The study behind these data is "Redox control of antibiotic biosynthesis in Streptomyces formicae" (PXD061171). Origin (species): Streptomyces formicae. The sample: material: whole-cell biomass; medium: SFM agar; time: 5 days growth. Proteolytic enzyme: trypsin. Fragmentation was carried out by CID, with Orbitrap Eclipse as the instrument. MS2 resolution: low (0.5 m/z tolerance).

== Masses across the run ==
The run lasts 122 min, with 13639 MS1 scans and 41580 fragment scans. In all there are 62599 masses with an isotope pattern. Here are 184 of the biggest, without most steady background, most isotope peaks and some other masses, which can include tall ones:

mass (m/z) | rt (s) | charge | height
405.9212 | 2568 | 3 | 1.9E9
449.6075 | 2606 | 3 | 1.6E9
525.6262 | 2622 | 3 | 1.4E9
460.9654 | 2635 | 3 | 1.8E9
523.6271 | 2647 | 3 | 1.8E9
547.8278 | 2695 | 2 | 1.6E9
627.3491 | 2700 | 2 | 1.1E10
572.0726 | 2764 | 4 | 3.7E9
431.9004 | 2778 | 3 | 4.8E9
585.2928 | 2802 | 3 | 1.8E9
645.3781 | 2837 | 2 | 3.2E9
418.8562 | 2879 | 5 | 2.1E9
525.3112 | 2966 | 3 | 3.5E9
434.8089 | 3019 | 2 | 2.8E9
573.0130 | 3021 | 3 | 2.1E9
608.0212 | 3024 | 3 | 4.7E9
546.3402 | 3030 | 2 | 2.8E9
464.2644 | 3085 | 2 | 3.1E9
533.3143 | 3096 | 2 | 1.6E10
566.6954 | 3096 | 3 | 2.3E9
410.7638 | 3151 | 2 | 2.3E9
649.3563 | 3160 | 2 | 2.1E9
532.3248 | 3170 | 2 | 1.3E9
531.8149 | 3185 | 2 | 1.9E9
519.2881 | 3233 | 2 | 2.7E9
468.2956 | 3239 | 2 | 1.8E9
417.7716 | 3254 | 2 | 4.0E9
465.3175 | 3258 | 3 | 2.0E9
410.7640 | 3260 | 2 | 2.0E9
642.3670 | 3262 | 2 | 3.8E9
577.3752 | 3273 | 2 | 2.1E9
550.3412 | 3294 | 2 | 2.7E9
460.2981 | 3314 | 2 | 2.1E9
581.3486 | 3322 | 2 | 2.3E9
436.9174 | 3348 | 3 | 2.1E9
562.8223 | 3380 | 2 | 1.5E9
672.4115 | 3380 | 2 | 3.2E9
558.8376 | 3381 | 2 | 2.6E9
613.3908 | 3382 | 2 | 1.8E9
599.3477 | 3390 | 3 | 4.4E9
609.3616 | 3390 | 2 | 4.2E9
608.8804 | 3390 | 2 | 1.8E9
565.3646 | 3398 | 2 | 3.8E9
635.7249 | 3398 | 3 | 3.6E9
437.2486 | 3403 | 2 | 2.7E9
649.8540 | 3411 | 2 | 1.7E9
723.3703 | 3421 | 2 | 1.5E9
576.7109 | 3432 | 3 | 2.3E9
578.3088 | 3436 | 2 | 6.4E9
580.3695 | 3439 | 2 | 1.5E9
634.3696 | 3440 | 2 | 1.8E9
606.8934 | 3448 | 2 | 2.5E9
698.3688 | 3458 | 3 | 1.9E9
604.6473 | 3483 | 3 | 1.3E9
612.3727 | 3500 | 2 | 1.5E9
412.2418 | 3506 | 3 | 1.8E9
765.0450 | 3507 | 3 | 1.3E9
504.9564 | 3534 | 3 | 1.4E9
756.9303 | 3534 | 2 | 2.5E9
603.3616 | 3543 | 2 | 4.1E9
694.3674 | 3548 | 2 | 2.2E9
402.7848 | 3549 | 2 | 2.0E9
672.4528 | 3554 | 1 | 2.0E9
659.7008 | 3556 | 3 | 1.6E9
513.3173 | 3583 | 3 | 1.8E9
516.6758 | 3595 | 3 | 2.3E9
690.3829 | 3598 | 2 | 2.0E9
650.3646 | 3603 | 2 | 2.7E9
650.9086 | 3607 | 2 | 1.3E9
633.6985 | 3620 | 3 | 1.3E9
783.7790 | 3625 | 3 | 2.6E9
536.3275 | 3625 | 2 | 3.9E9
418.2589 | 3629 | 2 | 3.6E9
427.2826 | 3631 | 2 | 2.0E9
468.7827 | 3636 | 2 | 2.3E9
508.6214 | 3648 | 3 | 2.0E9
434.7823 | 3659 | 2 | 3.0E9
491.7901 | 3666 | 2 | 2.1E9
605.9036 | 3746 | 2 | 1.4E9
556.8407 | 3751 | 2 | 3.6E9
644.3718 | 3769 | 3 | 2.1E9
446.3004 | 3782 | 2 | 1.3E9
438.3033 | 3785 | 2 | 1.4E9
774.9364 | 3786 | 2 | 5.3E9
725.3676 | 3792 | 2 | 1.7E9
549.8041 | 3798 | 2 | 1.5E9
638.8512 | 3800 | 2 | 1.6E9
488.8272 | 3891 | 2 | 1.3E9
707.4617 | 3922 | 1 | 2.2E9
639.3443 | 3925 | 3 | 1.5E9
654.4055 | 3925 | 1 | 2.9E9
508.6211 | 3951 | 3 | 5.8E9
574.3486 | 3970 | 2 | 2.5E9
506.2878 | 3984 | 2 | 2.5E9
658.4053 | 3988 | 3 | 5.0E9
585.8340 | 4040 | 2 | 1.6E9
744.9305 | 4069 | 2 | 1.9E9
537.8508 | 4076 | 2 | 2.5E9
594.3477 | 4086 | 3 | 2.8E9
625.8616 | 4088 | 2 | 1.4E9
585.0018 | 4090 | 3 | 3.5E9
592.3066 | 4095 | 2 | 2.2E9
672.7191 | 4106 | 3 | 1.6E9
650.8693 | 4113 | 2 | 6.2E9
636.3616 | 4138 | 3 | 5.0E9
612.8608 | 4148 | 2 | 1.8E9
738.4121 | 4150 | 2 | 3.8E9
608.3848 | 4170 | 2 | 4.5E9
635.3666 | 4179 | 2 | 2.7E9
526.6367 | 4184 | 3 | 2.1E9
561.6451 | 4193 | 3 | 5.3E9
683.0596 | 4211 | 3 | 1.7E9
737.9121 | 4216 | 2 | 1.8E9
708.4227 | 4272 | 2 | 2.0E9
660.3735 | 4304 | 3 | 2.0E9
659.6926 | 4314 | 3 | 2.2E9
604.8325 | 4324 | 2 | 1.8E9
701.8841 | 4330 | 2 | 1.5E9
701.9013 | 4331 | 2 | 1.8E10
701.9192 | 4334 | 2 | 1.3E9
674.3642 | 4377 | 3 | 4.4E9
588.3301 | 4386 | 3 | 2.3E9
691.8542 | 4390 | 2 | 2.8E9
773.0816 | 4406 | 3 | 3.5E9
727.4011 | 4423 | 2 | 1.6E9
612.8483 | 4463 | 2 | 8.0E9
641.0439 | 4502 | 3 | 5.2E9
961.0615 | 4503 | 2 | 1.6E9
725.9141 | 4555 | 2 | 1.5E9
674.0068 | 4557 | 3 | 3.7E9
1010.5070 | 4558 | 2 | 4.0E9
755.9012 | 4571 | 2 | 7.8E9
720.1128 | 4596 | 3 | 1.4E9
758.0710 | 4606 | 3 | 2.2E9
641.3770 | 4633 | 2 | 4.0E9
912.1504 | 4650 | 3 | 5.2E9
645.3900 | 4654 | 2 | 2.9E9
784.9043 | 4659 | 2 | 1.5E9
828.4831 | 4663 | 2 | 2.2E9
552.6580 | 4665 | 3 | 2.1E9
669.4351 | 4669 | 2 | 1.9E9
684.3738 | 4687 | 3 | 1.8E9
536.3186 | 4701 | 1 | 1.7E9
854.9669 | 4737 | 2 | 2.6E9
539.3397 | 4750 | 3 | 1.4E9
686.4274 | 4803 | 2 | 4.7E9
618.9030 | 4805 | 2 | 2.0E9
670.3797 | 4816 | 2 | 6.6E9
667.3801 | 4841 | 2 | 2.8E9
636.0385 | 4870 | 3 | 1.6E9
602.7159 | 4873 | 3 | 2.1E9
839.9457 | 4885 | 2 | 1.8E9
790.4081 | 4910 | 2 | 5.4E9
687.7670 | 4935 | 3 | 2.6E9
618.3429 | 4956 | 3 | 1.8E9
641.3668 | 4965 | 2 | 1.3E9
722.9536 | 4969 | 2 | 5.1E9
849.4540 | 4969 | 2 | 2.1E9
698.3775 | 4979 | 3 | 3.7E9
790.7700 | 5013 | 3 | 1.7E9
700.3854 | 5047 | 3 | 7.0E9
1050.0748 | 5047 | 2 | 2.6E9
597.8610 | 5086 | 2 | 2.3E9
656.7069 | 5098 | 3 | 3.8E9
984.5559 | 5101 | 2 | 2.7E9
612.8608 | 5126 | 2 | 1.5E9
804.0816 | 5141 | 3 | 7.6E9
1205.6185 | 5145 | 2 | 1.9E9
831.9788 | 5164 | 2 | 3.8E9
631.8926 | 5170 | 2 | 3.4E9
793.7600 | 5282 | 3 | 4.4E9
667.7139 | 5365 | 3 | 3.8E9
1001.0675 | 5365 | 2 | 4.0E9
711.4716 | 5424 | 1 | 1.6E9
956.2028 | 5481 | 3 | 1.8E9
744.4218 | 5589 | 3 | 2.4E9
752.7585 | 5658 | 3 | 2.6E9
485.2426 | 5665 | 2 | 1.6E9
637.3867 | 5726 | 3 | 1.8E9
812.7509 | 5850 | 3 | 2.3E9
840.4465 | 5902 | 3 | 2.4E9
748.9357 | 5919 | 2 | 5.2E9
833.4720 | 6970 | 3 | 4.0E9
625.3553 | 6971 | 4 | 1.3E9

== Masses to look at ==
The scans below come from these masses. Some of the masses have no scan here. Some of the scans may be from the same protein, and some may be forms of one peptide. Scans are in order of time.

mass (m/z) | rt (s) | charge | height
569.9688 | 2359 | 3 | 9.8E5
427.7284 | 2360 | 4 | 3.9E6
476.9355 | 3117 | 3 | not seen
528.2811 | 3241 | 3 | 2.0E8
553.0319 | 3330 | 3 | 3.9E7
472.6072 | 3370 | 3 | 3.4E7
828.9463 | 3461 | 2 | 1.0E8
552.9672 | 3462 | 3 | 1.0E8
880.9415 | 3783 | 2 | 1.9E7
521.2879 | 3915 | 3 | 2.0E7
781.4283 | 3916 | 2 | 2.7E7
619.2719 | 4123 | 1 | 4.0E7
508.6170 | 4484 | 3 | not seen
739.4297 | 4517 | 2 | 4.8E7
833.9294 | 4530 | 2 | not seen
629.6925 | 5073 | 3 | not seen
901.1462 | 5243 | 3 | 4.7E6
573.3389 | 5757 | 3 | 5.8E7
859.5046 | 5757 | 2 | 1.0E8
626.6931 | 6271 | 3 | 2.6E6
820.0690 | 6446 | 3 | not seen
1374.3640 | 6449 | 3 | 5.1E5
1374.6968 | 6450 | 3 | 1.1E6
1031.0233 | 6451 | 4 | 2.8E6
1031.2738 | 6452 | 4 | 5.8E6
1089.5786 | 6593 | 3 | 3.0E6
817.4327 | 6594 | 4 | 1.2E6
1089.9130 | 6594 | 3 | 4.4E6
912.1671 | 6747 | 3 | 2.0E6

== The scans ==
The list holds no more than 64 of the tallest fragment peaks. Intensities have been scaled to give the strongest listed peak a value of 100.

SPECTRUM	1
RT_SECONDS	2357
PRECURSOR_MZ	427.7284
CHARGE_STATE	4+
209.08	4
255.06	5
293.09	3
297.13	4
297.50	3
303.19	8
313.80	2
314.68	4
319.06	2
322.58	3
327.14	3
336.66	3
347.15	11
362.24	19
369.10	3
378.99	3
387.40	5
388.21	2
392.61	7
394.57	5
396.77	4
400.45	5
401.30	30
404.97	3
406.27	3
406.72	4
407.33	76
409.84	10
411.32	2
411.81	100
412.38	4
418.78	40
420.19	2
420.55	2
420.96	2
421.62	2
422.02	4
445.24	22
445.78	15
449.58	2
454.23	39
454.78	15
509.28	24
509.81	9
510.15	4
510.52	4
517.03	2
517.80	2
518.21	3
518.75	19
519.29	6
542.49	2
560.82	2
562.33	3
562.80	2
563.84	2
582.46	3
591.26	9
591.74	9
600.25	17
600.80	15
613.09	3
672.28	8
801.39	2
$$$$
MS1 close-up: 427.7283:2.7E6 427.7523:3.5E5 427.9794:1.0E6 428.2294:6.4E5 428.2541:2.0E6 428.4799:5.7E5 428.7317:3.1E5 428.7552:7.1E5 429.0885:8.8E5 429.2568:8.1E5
Proposed peptide: [+304.2071]-GM[+15.9949]YELRPGHTAR
P(correct): 90%
From: asparagine synthase (glutamine-hydrolyzing) (KY5_0589c, A0A291Q285)
Ions assigned:
* 347.15 = y3
* 362.24 = b1
* 445.24 = y8-H2O²⁺
* 454.23 = y8²⁺
* 509.28 = b2
* 509.81 = y9-H2O²⁺
* 518.75 = y9²⁺
* 591.26 = y10-H2O²⁺
* 600.25 = y10²⁺
* 672.28 = b3
* 801.39 = b4

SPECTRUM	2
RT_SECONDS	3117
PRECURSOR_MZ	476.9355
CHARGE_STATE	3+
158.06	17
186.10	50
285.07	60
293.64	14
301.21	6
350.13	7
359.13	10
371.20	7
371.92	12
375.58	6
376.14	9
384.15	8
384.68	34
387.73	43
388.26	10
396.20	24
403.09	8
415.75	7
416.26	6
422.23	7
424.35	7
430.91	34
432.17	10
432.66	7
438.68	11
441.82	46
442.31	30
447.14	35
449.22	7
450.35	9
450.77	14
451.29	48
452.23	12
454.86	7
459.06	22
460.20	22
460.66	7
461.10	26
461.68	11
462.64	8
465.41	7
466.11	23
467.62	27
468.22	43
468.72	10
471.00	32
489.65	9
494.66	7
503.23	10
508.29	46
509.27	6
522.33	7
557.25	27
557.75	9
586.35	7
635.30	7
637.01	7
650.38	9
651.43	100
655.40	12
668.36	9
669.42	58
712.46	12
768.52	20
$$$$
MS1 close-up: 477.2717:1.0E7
Proposed peptide: [+304.2071]-HGSMGFGK[+304.2071]
P(correct): 99%
From: 4-hydroxyphenylpyruvate dioxygenase (KY5_3070c, A0A291Q949)
Ions assigned:
* 293.64 = b3²⁺
* 359.13 = b4²⁺
* 387.73 = b5²⁺
* 422.23 = y5²⁺
* 442.31 = b1
* 451.29 = y1
* 452.23 = y1 isotope
* 461.10 = b6²⁺
* 466.11 = y6²⁺
* 471.00 = p-H2O³⁺
* 489.65 = b7²⁺
* 508.29 = y2
* 509.27 = y2 isotope
* 586.35 = b3
* 655.40 = y3
* 712.46 = y4

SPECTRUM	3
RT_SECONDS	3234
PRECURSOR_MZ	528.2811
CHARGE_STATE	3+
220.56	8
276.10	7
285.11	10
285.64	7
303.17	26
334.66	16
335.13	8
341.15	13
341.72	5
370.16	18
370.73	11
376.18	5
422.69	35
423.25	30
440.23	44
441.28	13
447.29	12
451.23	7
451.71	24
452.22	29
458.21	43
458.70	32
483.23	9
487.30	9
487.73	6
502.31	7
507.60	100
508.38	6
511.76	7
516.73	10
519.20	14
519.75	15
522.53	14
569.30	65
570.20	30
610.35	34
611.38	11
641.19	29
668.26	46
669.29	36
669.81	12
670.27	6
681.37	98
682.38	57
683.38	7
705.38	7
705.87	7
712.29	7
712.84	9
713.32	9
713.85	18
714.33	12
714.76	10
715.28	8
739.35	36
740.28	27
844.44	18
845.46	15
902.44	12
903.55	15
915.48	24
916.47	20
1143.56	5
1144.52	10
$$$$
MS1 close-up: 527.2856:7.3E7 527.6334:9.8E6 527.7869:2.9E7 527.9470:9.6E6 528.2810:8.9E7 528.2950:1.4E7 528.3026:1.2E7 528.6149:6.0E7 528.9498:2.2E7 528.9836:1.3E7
Proposed peptide: [+304.2071]-AAYAYAVEHGAR
P(correct): 99%
From: 4-hydroxyphenylpyruvate dioxygenase (KY5_3070c, A0A291Q949)
Ions assigned:
* 285.64 = y5²⁺
* 303.17 = y3
* 334.66 = y6²⁺
* 370.16 = y7²⁺
* 376.18 = b1
* 422.69 = b5²⁺
* 440.23 = y4
* 441.28 = y4 isotope
* 447.29 = b2
* 452.22 = y8²⁺
* 458.21 = b6²⁺
* 487.30 = y9²⁺
* 507.60 = b7²⁺
* 522.53 = p-H2O³⁺
* 569.30 = y5
* 570.20 = y5 isotope
* 610.35 = b3
* 611.38 = b3 isotope
* 641.19 = b9²⁺
* 668.26 = y6
* 669.81 = b10²⁺
* 681.37 = b4
* 682.38 = b4 isotope
* 739.35 = y7
* 844.44 = b5
* 902.44 = y8
* 915.48 = b6
* 1143.56 = b8

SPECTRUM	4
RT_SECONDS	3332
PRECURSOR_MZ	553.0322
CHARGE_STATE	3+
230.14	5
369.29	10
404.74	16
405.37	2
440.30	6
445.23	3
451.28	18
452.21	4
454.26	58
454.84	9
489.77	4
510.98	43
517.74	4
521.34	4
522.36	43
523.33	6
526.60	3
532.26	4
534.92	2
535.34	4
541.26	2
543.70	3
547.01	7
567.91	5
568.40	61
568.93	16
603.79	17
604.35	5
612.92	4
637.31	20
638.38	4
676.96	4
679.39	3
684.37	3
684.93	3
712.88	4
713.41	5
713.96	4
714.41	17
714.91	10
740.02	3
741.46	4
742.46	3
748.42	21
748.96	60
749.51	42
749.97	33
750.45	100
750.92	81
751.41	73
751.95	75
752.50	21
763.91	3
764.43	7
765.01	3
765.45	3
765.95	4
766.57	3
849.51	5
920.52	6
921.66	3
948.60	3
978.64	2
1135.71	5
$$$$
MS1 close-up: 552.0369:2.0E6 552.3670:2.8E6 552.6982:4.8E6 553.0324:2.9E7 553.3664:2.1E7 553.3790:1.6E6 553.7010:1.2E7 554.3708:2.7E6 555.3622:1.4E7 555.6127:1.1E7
Proposed peptide: [+304.2071]-K[+304.2071]AVIDAK[+304.2071]
P(correct): 99%
From: Probable transcriptional regulatory protein J4032_23330 (J4032_23330, A0ABY3WMY1)
Ions assigned:
* 369.29 = b1²⁺
* 404.74 = b2²⁺
* 451.28 = y1
* 452.21 = y1 isotope
* 454.26 = b3²⁺
* 510.98 = b4²⁺
* 522.36 = y2
* 523.33 = y2 isotope
* 568.40 = b5²⁺
* 603.79 = b6²⁺
* 637.31 = y3
* 638.38 = y3 isotope
* 750.45 = y4
* 849.51 = y5
* 920.52 = y6
* 921.66 = y6 isotope
* 1135.71 = b5

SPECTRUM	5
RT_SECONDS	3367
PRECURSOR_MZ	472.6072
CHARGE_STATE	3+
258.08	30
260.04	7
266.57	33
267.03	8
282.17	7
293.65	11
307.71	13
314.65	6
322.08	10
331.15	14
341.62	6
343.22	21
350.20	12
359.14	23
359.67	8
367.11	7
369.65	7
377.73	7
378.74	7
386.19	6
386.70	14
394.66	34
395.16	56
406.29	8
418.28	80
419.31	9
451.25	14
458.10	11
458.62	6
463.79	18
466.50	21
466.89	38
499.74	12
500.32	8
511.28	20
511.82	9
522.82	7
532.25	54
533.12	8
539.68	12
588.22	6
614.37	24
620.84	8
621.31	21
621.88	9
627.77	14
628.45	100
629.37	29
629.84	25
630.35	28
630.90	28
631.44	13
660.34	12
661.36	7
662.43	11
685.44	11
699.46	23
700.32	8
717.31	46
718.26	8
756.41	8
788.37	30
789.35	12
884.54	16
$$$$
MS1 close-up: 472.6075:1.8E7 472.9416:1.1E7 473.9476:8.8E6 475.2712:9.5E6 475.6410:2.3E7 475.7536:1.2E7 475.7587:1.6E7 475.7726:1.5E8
Proposed peptide: [+304.2071]-LPLAGQHGYR
P(correct): 99%
From: Type I restriction-modification system, DNA-methyltransferase subunit M (KY5_3302c, A0A291Q946)
Ions assigned:
* 266.57 = y4²⁺
* 331.15 = y5²⁺
* 359.14 = y6²⁺
* 394.66 = y7²⁺
* 395.16 = y3
* 418.28 = b1
* 419.31 = b1 isotope
* 451.25 = y8²⁺
* 466.89 = p-H2O³⁺
* 499.74 = y9²⁺
* 511.28 = b7²⁺
* 532.25 = y4
* 533.12 = y4 isotope
* 621.31 = b9²⁺
* 628.45 = b3
* 629.37 = b3 isotope
* 660.34 = y5
* 661.36 = y5 isotope
* 699.46 = b4
* 717.31 = y6
* 718.26 = y6 isotope
* 756.41 = b5
* 788.37 = y7
* 789.35 = y7 isotope
* 884.54 = b6

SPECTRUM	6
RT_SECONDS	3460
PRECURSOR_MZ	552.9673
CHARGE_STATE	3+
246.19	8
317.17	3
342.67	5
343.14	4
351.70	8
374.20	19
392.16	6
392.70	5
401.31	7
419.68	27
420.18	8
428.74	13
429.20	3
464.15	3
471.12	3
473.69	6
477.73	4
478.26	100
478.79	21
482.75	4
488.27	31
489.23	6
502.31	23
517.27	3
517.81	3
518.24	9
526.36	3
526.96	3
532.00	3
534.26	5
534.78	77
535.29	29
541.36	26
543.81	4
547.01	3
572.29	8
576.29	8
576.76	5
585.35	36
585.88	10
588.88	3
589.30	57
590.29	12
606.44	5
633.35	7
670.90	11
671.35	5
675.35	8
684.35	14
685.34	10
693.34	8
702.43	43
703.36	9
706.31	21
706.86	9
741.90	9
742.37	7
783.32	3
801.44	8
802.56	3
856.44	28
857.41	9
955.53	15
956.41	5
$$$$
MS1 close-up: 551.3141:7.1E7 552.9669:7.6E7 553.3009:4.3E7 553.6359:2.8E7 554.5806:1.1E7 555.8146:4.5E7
Proposed peptide: [+304.2071]-ETASYVLTNGAAR
P(correct): 99%
From: 4-hydroxyphenylpyruvate dioxygenase (KY5_3070c, A0A291Q949)
Ions assigned:
* 246.19 = y2
* 317.17 = y3
* 351.70 = y7²⁺
* 374.20 = y4
* 401.31 = y8²⁺
* 478.26 = b6²⁺
* 482.75 = y9²⁺
* 488.27 = y5
* 489.23 = y5 isotope
* 534.78 = b7²⁺
* 535.29 = b2
* 572.29 = y6-NH3
* 576.29 = b8-H2O²⁺
* 585.35 = b8²⁺
* 589.30 = y6
* 590.29 = y6 isotope
* 606.44 = b3
* 633.35 = b9-H2O²⁺
* 670.90 = b10²⁺
* 675.35 = b4-H2O
* 684.35 = y7-H2O
* 693.34 = b4
* 702.43 = y7
* 703.36 = y7 isotope
* 706.31 = b11²⁺
* 741.90 = b12²⁺
* 801.44 = y8
* 802.56 = y8 isotope
* 856.44 = b5
* 857.41 = b5 isotope
* 955.53 = b6
* 956.41 = b6 isotope

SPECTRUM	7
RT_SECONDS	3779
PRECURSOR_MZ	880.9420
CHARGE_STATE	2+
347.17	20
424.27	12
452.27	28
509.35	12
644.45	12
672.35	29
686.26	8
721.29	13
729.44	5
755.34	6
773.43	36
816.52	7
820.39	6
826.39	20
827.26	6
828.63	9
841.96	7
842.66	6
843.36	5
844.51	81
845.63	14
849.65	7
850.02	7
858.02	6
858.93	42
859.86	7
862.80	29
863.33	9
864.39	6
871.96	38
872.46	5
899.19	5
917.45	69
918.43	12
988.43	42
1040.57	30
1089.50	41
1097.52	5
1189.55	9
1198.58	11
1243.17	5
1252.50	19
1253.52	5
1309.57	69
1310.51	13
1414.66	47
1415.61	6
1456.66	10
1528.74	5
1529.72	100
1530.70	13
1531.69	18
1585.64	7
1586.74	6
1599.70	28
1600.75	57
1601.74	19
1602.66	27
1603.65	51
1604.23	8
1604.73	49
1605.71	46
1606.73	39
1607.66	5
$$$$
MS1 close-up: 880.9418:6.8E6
Proposed peptide: [+304.2071]-FGYTAPVGTTDDGR
P(correct): 99%
From: Putative terminal protein (KY5_0003, A0A291Q087)
Ions assigned:
* 347.17 = y3
* 424.27 = a1
* 452.27 = b1
* 509.35 = b2
* 644.45 = a3
* 672.35 = b3
* 721.29 = y7
* 755.34 = b4-H2O
* 773.43 = b4
* 816.52 = a5
* 820.39 = y8
* 826.39 = b5-H2O
* 827.26 = b5-H2O isotope
* 844.51 = b5
* 845.63 = b5 isotope
* 871.96 = p-H2O²⁺
* 917.45 = y9
* 918.43 = y9 isotope
* 988.43 = y10
* 1040.57 = b7
* 1089.50 = y11
* 1097.52 = b8
* 1198.58 = b9
* 1252.50 = y12
* 1253.52 = y12 isotope
* 1309.57 = y13
* 1310.51 = y13 isotope
* 1414.66 = b11
* 1415.61 = b11 isotope
* 1529.72 = b12
* 1530.70 = b12 isotope
* 1586.74 = b13

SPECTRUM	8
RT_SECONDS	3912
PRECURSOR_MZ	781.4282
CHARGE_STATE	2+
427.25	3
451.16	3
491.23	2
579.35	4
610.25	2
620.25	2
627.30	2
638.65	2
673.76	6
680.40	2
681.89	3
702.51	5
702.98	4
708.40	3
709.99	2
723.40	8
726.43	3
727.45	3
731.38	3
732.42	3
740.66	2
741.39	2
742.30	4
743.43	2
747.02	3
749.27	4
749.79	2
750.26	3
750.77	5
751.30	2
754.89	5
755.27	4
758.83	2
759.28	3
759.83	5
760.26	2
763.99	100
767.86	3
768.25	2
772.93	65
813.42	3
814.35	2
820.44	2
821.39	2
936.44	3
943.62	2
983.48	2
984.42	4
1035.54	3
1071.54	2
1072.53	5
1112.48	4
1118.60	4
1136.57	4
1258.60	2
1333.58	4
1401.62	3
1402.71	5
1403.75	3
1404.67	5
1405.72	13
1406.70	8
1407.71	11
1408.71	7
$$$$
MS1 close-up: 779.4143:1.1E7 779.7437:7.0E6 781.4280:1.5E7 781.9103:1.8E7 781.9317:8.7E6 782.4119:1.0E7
Proposed peptide: [+304.2071]-WEEAYGAK[+304.2071]
P(correct): 99%
From: DUF3027 domain-containing protein (KY5_3623c, A0A291QAC3)
Ions assigned:
* 451.16 = y1
* 491.23 = b1
* 579.35 = y3
* 620.25 = b2
* 731.38 = b3-H2O
* 742.30 = y4
* 743.43 = y4 isotope
* 749.27 = b3
* 813.42 = y5
* 820.44 = b4
* 983.48 = b5
* 1071.54 = y7

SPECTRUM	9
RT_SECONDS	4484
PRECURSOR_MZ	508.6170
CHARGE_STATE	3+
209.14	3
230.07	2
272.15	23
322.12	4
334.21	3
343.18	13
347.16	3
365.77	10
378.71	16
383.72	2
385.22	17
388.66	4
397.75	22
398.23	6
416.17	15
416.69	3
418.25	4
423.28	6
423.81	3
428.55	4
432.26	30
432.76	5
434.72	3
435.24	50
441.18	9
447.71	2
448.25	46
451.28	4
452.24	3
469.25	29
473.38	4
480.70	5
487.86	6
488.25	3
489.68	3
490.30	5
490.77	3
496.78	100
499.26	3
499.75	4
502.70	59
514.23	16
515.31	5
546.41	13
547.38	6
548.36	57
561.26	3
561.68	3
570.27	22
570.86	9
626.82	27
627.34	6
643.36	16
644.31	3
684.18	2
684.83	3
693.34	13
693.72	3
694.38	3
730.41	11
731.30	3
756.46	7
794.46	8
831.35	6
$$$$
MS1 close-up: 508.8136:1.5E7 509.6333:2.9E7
Proposed peptide: [+304.2071]-AGLFTSEELPR
P(correct): 99%
From: Aromatic ring-opening dioxygenase (KY5_2589c, A0A291Q7Y4)
Ions assigned:
* 272.15 = y2
* 322.12 = y5²⁺
* 365.77 = y6²⁺
* 385.22 = y3
* 397.75 = b5²⁺
* 416.17 = y7²⁺
* 432.26 = b6-H2O²⁺
* 441.18 = b6²⁺
* 496.78 = b7-H2O²⁺
* 502.70 = p-H2O³⁺
* 514.23 = y4
* 515.31 = y4 isotope
* 546.41 = y9²⁺ or b3
* 570.27 = b8²⁺
* 626.82 = b9²⁺
* 643.36 = y5
* 644.31 = y5 isotope
* 693.34 = b4
* 730.41 = y6
* 731.30 = y6 isotope
* 794.46 = b5
* 831.35 = y7

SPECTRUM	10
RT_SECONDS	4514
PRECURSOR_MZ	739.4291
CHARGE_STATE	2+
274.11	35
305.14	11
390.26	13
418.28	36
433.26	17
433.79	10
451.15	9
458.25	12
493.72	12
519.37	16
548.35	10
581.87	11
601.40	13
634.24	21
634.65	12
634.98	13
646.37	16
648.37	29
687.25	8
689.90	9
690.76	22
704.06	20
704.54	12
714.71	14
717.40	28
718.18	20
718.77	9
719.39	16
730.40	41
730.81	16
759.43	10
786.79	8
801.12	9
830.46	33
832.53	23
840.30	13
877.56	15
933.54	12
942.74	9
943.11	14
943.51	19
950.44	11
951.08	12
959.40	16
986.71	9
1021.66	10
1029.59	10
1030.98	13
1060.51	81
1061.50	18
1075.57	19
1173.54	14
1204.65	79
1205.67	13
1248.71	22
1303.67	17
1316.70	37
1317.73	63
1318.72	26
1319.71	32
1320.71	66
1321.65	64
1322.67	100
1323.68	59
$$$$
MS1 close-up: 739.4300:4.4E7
Proposed peptide: [+304.2071]-LTEALTAAEVR
P(correct): 99%
From: Uncharacterized protein (KY5_2430, A0A291Q7C0)
Ions assigned:
* 274.11 = y2
* 390.26 = a1
* 418.28 = b1
* 519.37 = b2
* 646.37 = y6
* 648.37 = b3
* 719.39 = b4
* 730.40 = p-H2O²⁺
* 759.43 = y7
* 830.46 = y8
* 832.53 = b5
* 933.54 = b6
* 959.40 = y9
* 1060.51 = y10
* 1061.50 = y10 isotope
* 1075.57 = b8
* 1204.65 = b9
* 1205.67 = b9 isotope
* 1303.67 = b10

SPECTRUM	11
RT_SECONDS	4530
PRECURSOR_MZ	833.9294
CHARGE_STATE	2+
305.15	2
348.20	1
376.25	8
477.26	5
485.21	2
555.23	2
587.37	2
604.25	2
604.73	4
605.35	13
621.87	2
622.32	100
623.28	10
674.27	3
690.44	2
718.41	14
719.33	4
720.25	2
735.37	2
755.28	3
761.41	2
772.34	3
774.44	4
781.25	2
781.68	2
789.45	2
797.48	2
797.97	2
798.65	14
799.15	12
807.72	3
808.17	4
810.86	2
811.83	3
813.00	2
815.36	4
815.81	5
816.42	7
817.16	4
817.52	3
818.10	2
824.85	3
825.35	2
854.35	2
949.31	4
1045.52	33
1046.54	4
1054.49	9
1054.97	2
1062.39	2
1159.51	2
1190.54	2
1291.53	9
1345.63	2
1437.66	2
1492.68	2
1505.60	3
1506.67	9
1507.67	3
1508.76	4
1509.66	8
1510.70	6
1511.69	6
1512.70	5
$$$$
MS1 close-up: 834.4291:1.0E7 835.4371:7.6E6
Proposed peptide: [+304.2071]-ATQIDPDGGWFR
P(correct): 99%
From: Mycothiol S-conjugate amidase (mca, A0A291QET8)
Ions assigned:
* 348.20 = a1
* 376.25 = b1
* 477.26 = b2
* 604.25 = y5-H2O
* 605.35 = b3
* 622.32 = y5
* 623.28 = y5 isotope
* 690.44 = a4
* 718.41 = b4
* 815.36 = b5-H2O
* 949.31 = y8
* 1045.52 = b7
* 1046.54 = b7 isotope
* 1190.54 = y10
* 1291.53 = y11
* 1345.63 = b10
* 1492.68 = b11

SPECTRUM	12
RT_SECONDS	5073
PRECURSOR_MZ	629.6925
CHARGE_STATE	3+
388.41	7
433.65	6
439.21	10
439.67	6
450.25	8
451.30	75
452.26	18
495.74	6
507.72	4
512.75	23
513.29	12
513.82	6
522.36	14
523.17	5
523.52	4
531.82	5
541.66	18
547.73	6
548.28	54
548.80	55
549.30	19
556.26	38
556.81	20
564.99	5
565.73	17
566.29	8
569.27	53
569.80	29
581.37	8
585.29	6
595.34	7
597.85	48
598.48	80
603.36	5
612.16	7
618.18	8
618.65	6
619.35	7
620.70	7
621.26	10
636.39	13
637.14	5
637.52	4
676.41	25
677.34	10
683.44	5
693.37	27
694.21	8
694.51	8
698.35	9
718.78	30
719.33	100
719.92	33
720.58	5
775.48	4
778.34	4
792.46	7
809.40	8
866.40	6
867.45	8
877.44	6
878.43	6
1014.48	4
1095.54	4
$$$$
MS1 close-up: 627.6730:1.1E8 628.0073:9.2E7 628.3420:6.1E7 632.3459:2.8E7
Proposed peptide: [+304.2071]-GMDAVVFAVGNAK[+304.2071]
P(correct): 90%
From: 4-hydroxyphenylpyruvate dioxygenase (KY5_3070c, A0A291Q949)
Ions assigned:
* 439.21 = b6²⁺
* 451.30 = y1
* 452.26 = y1 isotope
* 512.75 = b7²⁺
* 522.36 = y2
* 523.17 = y2 isotope
* 548.28 = b8²⁺
* 597.85 = b9²⁺
* 636.39 = y3
* 676.41 = y4-NH3
* 677.34 = y4-NH3 isotope
* 683.44 = b11²⁺
* 693.37 = y4
* 694.21 = y4 isotope
* 698.35 = y11²⁺
* 719.33 = b12²⁺
* 775.48 = y5-NH3
* 778.34 = b5
* 792.46 = y5
* 877.44 = b6
* 1095.54 = b8

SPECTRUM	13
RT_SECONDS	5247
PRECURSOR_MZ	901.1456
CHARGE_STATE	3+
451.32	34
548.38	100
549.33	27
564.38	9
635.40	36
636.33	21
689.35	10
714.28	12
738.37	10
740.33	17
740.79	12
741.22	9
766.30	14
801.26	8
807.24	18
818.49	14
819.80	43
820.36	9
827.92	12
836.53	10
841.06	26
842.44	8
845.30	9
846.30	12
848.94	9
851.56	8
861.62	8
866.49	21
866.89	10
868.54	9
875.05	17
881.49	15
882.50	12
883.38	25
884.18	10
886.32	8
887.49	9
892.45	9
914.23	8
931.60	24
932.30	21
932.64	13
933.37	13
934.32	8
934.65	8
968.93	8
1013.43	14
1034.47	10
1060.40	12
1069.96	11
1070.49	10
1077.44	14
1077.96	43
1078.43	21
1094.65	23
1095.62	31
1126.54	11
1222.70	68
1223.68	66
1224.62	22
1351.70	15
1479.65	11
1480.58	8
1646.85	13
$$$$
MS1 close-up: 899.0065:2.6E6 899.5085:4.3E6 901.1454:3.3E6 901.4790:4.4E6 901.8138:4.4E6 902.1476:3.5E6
Proposed peptide: [+304.2071]-TGLIEIYQPDESGLDMSPK[+304.2071]
P(correct): 99%
From: Mannosylglycerate hydrolase MGH1-like glycoside hydrolase domain-containing protein (KY5_0712, A0A291Q1W1)
Ions assigned:
* 451.32 = y1
* 548.38 = y2
* 549.33 = y2 isotope
* 635.40 = y3
* 689.35 = b4
* 740.33 = y11²⁺
* 766.30 = y4
* 818.49 = b5
* 881.49 = y5
* 886.32 = y13²⁺
* 931.60 = b6
* 1034.47 = b16²⁺ or y7-NH3
* 1077.96 = b17²⁺
* 1094.65 = b7
* 1126.54 = b18²⁺
* 1222.70 = b8
* 1223.68 = b8 isotope
* 1479.65 = y11
* 1480.58 = y11 isotope

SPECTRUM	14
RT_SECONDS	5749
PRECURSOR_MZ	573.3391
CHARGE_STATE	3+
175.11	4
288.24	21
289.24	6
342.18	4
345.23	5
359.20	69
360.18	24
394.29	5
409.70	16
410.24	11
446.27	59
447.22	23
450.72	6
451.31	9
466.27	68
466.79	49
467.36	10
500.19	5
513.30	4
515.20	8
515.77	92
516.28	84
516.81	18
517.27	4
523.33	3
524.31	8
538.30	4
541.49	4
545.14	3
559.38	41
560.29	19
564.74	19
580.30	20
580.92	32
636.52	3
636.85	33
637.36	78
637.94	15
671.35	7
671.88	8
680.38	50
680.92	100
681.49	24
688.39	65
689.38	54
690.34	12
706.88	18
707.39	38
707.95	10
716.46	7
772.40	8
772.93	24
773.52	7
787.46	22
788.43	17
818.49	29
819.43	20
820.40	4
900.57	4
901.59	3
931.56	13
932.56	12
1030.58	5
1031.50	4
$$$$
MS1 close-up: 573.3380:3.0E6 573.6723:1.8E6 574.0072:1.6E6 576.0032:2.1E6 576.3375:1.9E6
Proposed peptide: [+304.2071]-DVGIELVEISALR
P(correct): 99%
From: Anthranilate phosphoribosyltransferase (trpD, A0A291Q5S6)
Ions assigned:
* 175.11 = y1
* 288.24 = y2
* 342.18 = y3-NH3
* 359.20 = y3
* 360.18 = y3 isotope
* 394.29 = y7²⁺
* 409.70 = b5²⁺
* 446.27 = y4
* 447.22 = y4 isotope
* 450.72 = y8²⁺
* 466.27 = b6²⁺
* 515.20 = y9²⁺
* 516.28 = b7²⁺
* 559.38 = y5
* 560.29 = y5 isotope
* 580.30 = b8²⁺
* 637.36 = b9²⁺
* 671.88 = b10-H2O²⁺ or b10-NH3²⁺
* 680.38 = b10²⁺
* 688.39 = y6
* 706.88 = b11-H2O²⁺
* 772.93 = b12²⁺
* 787.46 = y7
* 818.49 = b5
* 819.43 = b5 isotope
* 900.57 = y8
* 931.56 = b6
* 1030.58 = b7

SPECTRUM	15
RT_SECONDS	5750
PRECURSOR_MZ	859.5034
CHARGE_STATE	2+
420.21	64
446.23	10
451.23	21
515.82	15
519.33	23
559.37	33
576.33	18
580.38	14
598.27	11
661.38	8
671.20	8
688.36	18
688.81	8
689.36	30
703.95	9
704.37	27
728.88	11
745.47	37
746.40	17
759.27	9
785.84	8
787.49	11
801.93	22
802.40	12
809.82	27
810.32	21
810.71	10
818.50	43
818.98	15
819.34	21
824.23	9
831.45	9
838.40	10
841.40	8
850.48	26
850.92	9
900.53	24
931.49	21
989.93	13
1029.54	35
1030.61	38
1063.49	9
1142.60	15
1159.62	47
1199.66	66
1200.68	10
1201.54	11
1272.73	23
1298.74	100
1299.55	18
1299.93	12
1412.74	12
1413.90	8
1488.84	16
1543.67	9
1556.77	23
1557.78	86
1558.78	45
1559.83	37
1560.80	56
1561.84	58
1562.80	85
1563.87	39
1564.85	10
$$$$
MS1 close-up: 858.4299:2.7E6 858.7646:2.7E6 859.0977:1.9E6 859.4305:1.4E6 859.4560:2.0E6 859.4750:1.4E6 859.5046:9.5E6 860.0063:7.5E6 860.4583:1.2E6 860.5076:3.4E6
Same neutral mass as scan 14, in a different charge state and at about the same time. Recurring here: scan 14's b5, b6, b7, y4, y5, y6, y7 and y8.
Proposed peptide: [+304.2071]-DVGIELVEISALR
P(correct): 99%
From: Anthranilate phosphoribosyltransferase (trpD, A0A291Q5S6)
Ions assigned:
* 420.21 = b1
* 446.23 = y4
* 519.33 = b2
* 559.37 = y5
* 576.33 = b3
* 661.38 = a4
* 688.36 = y6
* 689.36 = b4
* 787.49 = y7
* 818.50 = b5
* 850.48 = p-H2O²⁺
* 900.53 = y8
* 931.49 = b6
* 1029.54 = y9
* 1030.61 = b7
* 1142.60 = y10
* 1159.62 = b8
* 1199.66 = y11
* 1200.68 = y11 isotope
* 1272.73 = b9
* 1298.74 = y12
* 1299.55 = y12 isotope
* 1412.74 = b11-H2O
* 1413.90 = b11-H2O isotope

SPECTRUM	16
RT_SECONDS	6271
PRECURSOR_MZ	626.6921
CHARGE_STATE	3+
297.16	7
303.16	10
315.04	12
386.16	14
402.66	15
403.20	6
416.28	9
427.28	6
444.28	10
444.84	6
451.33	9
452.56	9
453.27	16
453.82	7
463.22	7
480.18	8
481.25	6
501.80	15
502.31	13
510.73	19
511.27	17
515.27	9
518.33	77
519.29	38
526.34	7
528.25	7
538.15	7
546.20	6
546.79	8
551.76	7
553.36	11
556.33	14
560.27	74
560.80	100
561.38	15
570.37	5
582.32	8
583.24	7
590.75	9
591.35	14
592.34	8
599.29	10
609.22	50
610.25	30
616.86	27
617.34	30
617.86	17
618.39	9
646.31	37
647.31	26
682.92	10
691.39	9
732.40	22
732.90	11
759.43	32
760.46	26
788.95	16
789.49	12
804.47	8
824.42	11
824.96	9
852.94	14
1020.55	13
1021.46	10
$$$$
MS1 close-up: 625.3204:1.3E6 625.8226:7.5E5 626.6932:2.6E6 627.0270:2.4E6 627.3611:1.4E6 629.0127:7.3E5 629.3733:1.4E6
Proposed peptide: [+304.2071]-GLSELTDVLQPFVR
P(correct): 90%
From: Tetratricopeptide repeat protein (KY5_6892, A0A291QJB9)
Ions assigned:
* 403.20 = y3-H2O
* 501.80 = b7-H2O²⁺
* 510.73 = b7²⁺
* 518.33 = y4
* 538.15 = y9²⁺
* 560.80 = b8²⁺
* 617.34 = b9²⁺
* 646.31 = y5
* 691.39 = b4
* 759.43 = y6
* 804.47 = b5
* 852.94 = b13²⁺
* 1020.55 = b7
* 1021.46 = b7 isotope

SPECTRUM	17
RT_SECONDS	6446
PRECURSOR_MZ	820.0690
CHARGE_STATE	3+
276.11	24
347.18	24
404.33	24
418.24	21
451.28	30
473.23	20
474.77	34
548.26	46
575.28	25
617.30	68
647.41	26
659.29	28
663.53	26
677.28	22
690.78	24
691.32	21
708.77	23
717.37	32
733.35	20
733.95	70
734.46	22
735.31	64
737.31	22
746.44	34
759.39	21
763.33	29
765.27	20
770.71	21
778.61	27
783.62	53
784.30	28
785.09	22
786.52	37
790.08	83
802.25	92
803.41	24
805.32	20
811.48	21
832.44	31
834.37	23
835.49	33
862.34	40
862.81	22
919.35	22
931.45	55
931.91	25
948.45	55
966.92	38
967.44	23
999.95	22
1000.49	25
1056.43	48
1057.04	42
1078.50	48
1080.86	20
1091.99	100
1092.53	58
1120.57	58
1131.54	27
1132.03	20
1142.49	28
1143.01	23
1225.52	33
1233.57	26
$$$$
Proposed peptide: [+304.2071]-VMGADGIGDLFDEVC[+57.0215]DLATR
P(correct): 99%
From: Desferrioxamine E biosynthesis protein DesA, Siderophore biosynthesis L-2,4-diaminobutyrate decarboxylase (KY5_2921, A0A291Q8B0)
Ions assigned:
* 276.11 = y2
* 347.18 = y3
* 404.33 = b1
* 575.28 = y5
* 617.30 = b10²⁺
* 690.78 = b11²⁺
* 735.31 = y6
* 834.37 = y7
* 835.49 = b6
* 862.34 = b14²⁺
* 948.45 = b7
* 999.95 = b16²⁺
* 1056.43 = b17²⁺
* 1078.50 = y9
* 1091.99 = b18²⁺
* 1120.57 = b9
* 1142.49 = b19²⁺
* 1225.52 = y10
* 1233.57 = b10

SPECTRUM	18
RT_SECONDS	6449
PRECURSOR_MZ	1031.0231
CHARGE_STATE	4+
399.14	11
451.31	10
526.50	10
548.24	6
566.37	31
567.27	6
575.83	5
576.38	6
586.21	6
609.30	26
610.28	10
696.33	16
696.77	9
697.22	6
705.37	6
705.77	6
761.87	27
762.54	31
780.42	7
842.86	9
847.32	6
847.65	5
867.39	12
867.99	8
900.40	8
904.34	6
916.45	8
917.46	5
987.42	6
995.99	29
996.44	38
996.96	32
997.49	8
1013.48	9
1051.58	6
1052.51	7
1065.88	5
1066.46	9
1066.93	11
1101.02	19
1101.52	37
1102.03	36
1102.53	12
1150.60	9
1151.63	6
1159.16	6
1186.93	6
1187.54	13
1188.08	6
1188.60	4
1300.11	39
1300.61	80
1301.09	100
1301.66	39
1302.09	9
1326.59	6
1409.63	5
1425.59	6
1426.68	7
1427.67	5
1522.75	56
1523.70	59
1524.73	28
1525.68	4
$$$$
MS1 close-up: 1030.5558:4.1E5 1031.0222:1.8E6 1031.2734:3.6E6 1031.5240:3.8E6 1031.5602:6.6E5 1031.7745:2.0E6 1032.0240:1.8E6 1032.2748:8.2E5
Proposed peptide: [+304.2071]-QDWLGFVDSGLPEGDPLPPLPEGC[+57.0215]FALEDVDK[+304.2071]
P(correct): 90%
From: Mycothiol S-conjugate amidase (mca, A0A291QET8)
Ions assigned:
* 451.31 = y1
* 526.50 = b6²⁺
* 566.37 = y2
* 567.27 = y2 isotope
* 761.87 = b11²⁺
* 780.42 = y4
* 842.86 = y12²⁺
* 847.32 = b4
* 904.34 = b5
* 996.44 = y15²⁺
* 1051.58 = b6
* 1052.51 = y16²⁺
* 1066.46 = b17²⁺
* 1101.52 = y17²⁺
* 1150.60 = b7
* 1151.63 = b7 isotope
* 1187.54 = y19²⁺
* 1300.61 = y21²⁺
* 1409.63 = b10
* 1522.75 = b11
* 1523.70 = b11 isotope

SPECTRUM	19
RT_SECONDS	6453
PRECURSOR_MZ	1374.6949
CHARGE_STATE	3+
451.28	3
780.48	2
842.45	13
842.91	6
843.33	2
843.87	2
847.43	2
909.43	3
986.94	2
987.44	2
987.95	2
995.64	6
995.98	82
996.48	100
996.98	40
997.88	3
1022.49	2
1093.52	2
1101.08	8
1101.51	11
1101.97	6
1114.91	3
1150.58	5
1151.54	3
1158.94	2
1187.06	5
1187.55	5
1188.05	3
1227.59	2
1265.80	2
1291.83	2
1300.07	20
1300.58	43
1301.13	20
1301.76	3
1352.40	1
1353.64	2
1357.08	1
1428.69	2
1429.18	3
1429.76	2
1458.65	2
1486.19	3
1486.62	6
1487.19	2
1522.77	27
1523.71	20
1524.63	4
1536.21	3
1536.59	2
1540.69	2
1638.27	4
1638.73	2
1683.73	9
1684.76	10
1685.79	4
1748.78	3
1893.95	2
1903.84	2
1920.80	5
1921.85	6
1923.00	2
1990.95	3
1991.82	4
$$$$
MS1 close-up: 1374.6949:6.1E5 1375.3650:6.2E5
Proposed peptide: [+304.2071]-QDWLGFVDSGLPEGDPLPPLPEGC[+57.0215]FALEDVDK[+304.2071] with an M+1 precursor
P(correct): 99%
From: Mycothiol S-conjugate amidase (mca, A0A291QET8)
Ions assigned:
* 451.28 = y1
* 780.48 = y4
* 842.45 = y12²⁺
* 847.43 = b4
* 909.43 = y5
* 996.48 = y15²⁺
* 1022.49 = y6
* 1093.52 = y7
* 1101.51 = y17²⁺
* 1150.58 = b7
* 1151.54 = b7 isotope
* 1187.06 = y19²⁺
* 1300.58 = y21²⁺
* 1486.19 = y25²⁺
* 1522.77 = b11
* 1523.71 = b11 isotope
* 1683.73 = y12
* 1748.78 = b13
* 1893.95 = y14
* 1920.80 = b15
* 1921.85 = b15 isotope
* 1990.95 = y15
* 1991.82 = y15 isotope

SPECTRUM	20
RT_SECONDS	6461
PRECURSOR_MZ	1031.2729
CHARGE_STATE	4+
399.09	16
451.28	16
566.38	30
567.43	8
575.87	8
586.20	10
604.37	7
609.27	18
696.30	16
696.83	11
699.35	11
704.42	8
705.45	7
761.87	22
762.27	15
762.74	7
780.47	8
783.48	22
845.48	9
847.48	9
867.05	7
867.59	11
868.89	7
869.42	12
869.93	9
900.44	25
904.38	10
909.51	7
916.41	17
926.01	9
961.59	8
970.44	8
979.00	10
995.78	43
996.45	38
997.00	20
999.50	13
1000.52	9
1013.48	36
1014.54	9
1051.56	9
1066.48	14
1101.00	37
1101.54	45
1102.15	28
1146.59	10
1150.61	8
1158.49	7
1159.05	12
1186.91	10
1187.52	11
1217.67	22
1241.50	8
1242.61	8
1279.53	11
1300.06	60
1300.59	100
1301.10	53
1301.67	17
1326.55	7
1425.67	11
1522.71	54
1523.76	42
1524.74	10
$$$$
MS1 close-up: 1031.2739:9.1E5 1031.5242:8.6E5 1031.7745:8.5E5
Proposed peptide: [+304.2071]-QDWLGFVDSGLPEGDPLPPLPEGC[+57.0215]FALEDVDK[+304.2071] with an M+1 precursor
P(correct): 90%
From: Mycothiol S-conjugate amidase (mca, A0A291QET8)
Ions assigned:
* 451.28 = y1
* 566.38 = y2
* 567.43 = y2 isotope
* 575.87 = b7²⁺
* 780.47 = y4
* 847.48 = b4
* 904.38 = b5
* 909.51 = y5
* 996.45 = y15²⁺
* 1051.56 = b6
* 1066.48 = b17²⁺
* 1101.54 = y17²⁺
* 1150.61 = b7
* 1159.05 = y18²⁺
* 1187.52 = y19²⁺
* 1300.59 = y21²⁺
* 1522.71 = b11
* 1523.76 = b11 isotope

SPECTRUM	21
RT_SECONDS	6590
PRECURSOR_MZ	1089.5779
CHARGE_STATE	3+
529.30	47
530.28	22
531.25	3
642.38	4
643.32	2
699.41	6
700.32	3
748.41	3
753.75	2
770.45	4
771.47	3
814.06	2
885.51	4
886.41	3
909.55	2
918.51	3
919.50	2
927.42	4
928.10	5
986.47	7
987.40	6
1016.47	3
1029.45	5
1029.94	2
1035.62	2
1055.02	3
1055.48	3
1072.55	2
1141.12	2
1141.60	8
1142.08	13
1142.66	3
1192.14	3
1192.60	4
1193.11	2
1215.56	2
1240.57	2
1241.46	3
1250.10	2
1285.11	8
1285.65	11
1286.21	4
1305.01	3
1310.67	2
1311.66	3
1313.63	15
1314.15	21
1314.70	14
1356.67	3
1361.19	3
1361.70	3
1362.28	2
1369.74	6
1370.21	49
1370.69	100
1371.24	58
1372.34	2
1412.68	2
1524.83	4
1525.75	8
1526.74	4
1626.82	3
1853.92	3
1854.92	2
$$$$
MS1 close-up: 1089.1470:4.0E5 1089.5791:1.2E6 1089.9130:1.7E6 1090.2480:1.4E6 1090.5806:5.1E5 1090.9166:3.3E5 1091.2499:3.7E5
Proposed peptide: [+304.2071]-WGTVGLSSFATLTQVDTLVTDAGLPADAR
P(correct): 90%
From: Putative transcriptional regulatory protein (KY5_0843, A0A291Q292)
Ions assigned:
* 529.30 = y5
* 642.38 = y6
* 643.32 = y6 isotope
* 699.41 = y7
* 700.32 = y7 isotope
* 748.41 = b4
* 770.45 = y8
* 885.51 = y9
* 886.41 = y9 isotope
* 918.51 = b6
* 919.50 = b6 isotope
* 986.47 = y10
* 1141.60 = b19²⁺
* 1310.67 = b10
* 1313.63 = b23²⁺
* 1370.21 = b24²⁺
* 1524.83 = b12

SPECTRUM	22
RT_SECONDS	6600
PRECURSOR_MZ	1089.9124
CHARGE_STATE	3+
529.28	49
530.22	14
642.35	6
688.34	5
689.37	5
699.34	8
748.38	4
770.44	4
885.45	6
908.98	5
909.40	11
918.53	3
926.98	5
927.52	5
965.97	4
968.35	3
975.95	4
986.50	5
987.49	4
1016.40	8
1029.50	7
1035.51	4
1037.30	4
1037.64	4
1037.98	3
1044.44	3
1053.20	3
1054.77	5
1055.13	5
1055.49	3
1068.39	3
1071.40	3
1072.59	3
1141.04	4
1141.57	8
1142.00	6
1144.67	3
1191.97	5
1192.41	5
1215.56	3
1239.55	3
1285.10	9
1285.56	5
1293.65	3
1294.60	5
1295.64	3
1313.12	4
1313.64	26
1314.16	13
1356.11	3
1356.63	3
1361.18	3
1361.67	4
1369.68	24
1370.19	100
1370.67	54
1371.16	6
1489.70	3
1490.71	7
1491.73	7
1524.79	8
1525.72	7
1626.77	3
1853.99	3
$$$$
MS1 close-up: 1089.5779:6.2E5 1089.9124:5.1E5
Proposed peptide: [+304.2071]-WGTVGLSSFATLTQVDTLVTDAGLPADAR with an M+1 precursor
P(correct): 80%
Also possible: [+304.2071]-WGTVGLSSFATLTQ[+0.9840]VDTLVTDAGLPADAR (10%)
The extra dalton could be deamidation or an isotope peak.
From: Putative transcriptional regulatory protein (KY5_0843, A0A291Q292)
Ions assigned for the leading candidate:
* 529.28 = y5
* 530.22 = y5 isotope
* 642.35 = y6
* 699.34 = y7
* 748.38 = b4
* 770.44 = y8
* 885.45 = y9
* 918.53 = b6
* 926.98 = b15²⁺
* 986.50 = y10
* 1285.10 = b22²⁺
* 1313.64 = b23²⁺
* 1370.19 = b24²⁺
* 1524.79 = b12
* 1525.72 = b12 isotope

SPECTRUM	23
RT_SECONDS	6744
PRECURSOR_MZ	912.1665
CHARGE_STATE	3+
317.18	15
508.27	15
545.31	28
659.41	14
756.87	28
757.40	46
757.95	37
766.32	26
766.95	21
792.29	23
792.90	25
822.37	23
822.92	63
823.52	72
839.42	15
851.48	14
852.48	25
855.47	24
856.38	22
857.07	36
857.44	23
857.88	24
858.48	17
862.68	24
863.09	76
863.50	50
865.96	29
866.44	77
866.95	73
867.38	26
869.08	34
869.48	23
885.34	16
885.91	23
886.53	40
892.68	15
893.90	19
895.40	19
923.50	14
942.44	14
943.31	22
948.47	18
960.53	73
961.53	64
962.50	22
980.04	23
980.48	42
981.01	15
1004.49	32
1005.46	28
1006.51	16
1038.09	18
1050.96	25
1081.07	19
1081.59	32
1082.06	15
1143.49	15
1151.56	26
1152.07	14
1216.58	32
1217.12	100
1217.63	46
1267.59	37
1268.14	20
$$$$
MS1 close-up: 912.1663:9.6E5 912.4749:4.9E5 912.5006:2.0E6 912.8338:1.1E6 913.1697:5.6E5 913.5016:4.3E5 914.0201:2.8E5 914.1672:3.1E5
Proposed peptide: [+304.2071]-QLISDVPLC[+57.0215]SLLSGGLDSSAITAL
P(correct): 60%
From: asparagine synthase (glutamine-hydrolyzing) (KY5_0589c, A0A291Q285), if the peptide is right
Ions assigned:
* 659.41 = b3
* 822.92 = b12²⁺
* 857.07 = b13-H2O²⁺
* 866.44 = b13²⁺
* 923.50 = b15²⁺
* 960.53 = b6
* 980.04 = b16²⁺
* 1004.49 = y11
* 1081.07 = b18²⁺
* 1216.58 = b21²⁺

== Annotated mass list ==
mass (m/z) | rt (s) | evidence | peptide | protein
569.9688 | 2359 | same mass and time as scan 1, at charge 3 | [+304.2071]-GM[+15.9949]YELRPGHTAR | asparagine synthase (glutamine-hydrolyzing) (A0A291Q285)
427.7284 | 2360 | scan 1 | [+304.2071]-GM[+15.9949]YELRPGHTAR | asparagine synthase (glutamine-hydrolyzing) (A0A291Q285)
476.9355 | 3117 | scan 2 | [+304.2071]-HGSMGFGK[+304.2071] | 4-hydroxyphenylpyruvate dioxygenase (A0A291Q949)
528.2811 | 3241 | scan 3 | [+304.2071]-AAYAYAVEHGAR | 4-hydroxyphenylpyruvate dioxygenase (A0A291Q949)
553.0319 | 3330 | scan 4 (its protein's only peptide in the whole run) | [+304.2071]-K[+304.2071]AVIDAK[+304.2071] | Probable transcriptional regulatory protein J4032_23330 (A0ABY3WMY1) (rests on one peptide)
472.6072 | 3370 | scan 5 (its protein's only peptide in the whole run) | [+304.2071]-LPLAGQHGYR | Type I restriction-modification system, DNA-methyltransferase subunit M (A0A291Q946) (rests on one peptide)
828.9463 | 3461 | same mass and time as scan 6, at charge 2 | [+304.2071]-ETASYVLTNGAAR | 4-hydroxyphenylpyruvate dioxygenase (A0A291Q949)
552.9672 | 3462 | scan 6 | [+304.2071]-ETASYVLTNGAAR | 4-hydroxyphenylpyruvate dioxygenase (A0A291Q949)
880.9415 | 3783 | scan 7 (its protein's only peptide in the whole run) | [+304.2071]-FGYTAPVGTTDDGR | Putative terminal protein (A0A291Q087) (rests on one peptide)
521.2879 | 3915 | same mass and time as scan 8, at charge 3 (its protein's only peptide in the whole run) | [+304.2071]-WEEAYGAK[+304.2071] | DUF3027 domain-containing protein (A0A291QAC3) (rests on one peptide)
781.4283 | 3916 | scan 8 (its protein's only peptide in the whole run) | [+304.2071]-WEEAYGAK[+304.2071] | DUF3027 domain-containing protein (A0A291QAC3) (rests on one peptide)
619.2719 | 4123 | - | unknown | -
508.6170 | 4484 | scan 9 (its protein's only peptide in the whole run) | [+304.2071]-AGLFTSEELPR | Aromatic ring-opening dioxygenase (A0A291Q7Y4) (rests on one peptide)
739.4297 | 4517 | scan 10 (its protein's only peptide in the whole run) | [+304.2071]-LTEALTAAEVR | Uncharacterized protein (A0A291Q7C0) (rests on one peptide)
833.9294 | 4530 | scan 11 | [+304.2071]-ATQIDPDGGWFR | mca
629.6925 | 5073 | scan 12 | [+304.2071]-GMDAVVFAVGNAK[+304.2071] | 4-hydroxyphenylpyruvate dioxygenase (A0A291Q949)
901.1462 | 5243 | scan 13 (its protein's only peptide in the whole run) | [+304.2071]-TGLIEIYQPDESGLDMSPK[+304.2071] | Mannosylglycerate hydrolase MGH1-like glycoside hydrolase domain-containing protein (A0A291Q1W1) (rests on one peptide)
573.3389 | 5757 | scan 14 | [+304.2071]-DVGIELVEISALR | trpD
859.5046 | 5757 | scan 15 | [+304.2071]-DVGIELVEISALR | trpD
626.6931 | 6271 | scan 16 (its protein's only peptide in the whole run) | [+304.2071]-GLSELTDVLQPFVR | Tetratricopeptide repeat protein (A0A291QJB9) (rests on one peptide)
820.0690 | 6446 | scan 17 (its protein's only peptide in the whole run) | [+304.2071]-VMGADGIGDLFDEVC[+57.0215]DLATR | Desferrioxamine E biosynthesis protein DesA, Siderophore biosynthesis L-2,4-diaminobutyrate decarboxylase (A0A291Q8B0) (rests on one peptide)
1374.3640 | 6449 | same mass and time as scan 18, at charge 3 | [+304.2071]-QDWLGFVDSGLPEGDPLPPLPEGC[+57.0215]FALEDVDK[+304.2071] | mca
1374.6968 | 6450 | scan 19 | [+304.2071]-QDWLGFVDSGLPEGDPLPPLPEGC[+57.0215]FALEDVDK[+304.2071] with an M+1 precursor | mca
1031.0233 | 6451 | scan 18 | [+304.2071]-QDWLGFVDSGLPEGDPLPPLPEGC[+57.0215]FALEDVDK[+304.2071] | mca
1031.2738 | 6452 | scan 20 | [+304.2071]-QDWLGFVDSGLPEGDPLPPLPEGC[+57.0215]FALEDVDK[+304.2071] with an M+1 precursor | mca
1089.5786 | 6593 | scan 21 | [+304.2071]-WGTVGLSSFATLTQVDTLVTDAGLPADAR | Putative transcriptional regulatory protein (A0A291Q292)
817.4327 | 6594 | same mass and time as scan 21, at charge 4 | [+304.2071]-WGTVGLSSFATLTQVDTLVTDAGLPADAR | Putative transcriptional regulatory protein (A0A291Q292)
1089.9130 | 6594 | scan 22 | [+304.2071]-WGTVGLSSFATLTQVDTLVTDAGLPADAR with an M+1 precursor (uncertain) | Putative transcriptional regulatory protein (A0A291Q292)
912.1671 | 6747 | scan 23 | [+304.2071]-QLISDVPLC[+57.0215]SLLSGGLDSSAITAL (uncertain) | asparagine synthase (glutamine-hydrolyzing) (A0A291Q285), if the peptide is right

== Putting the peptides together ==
- Scans 2, 3, 6 and 12: 4 peptides of 4-hydroxyphenylpyruvate dioxygenase (KY5_3070c, A0A291Q949). These scans cover residues 25-37, 63-75, 115-126 and 357-364 of its 384 residues.
- Scans 11, 18, 19 and 20: 2 peptides of Mycothiol S-conjugate amidase (mca, A0A291QET8). These scans cover residues 82-113 and 243-254 of its 293 residues.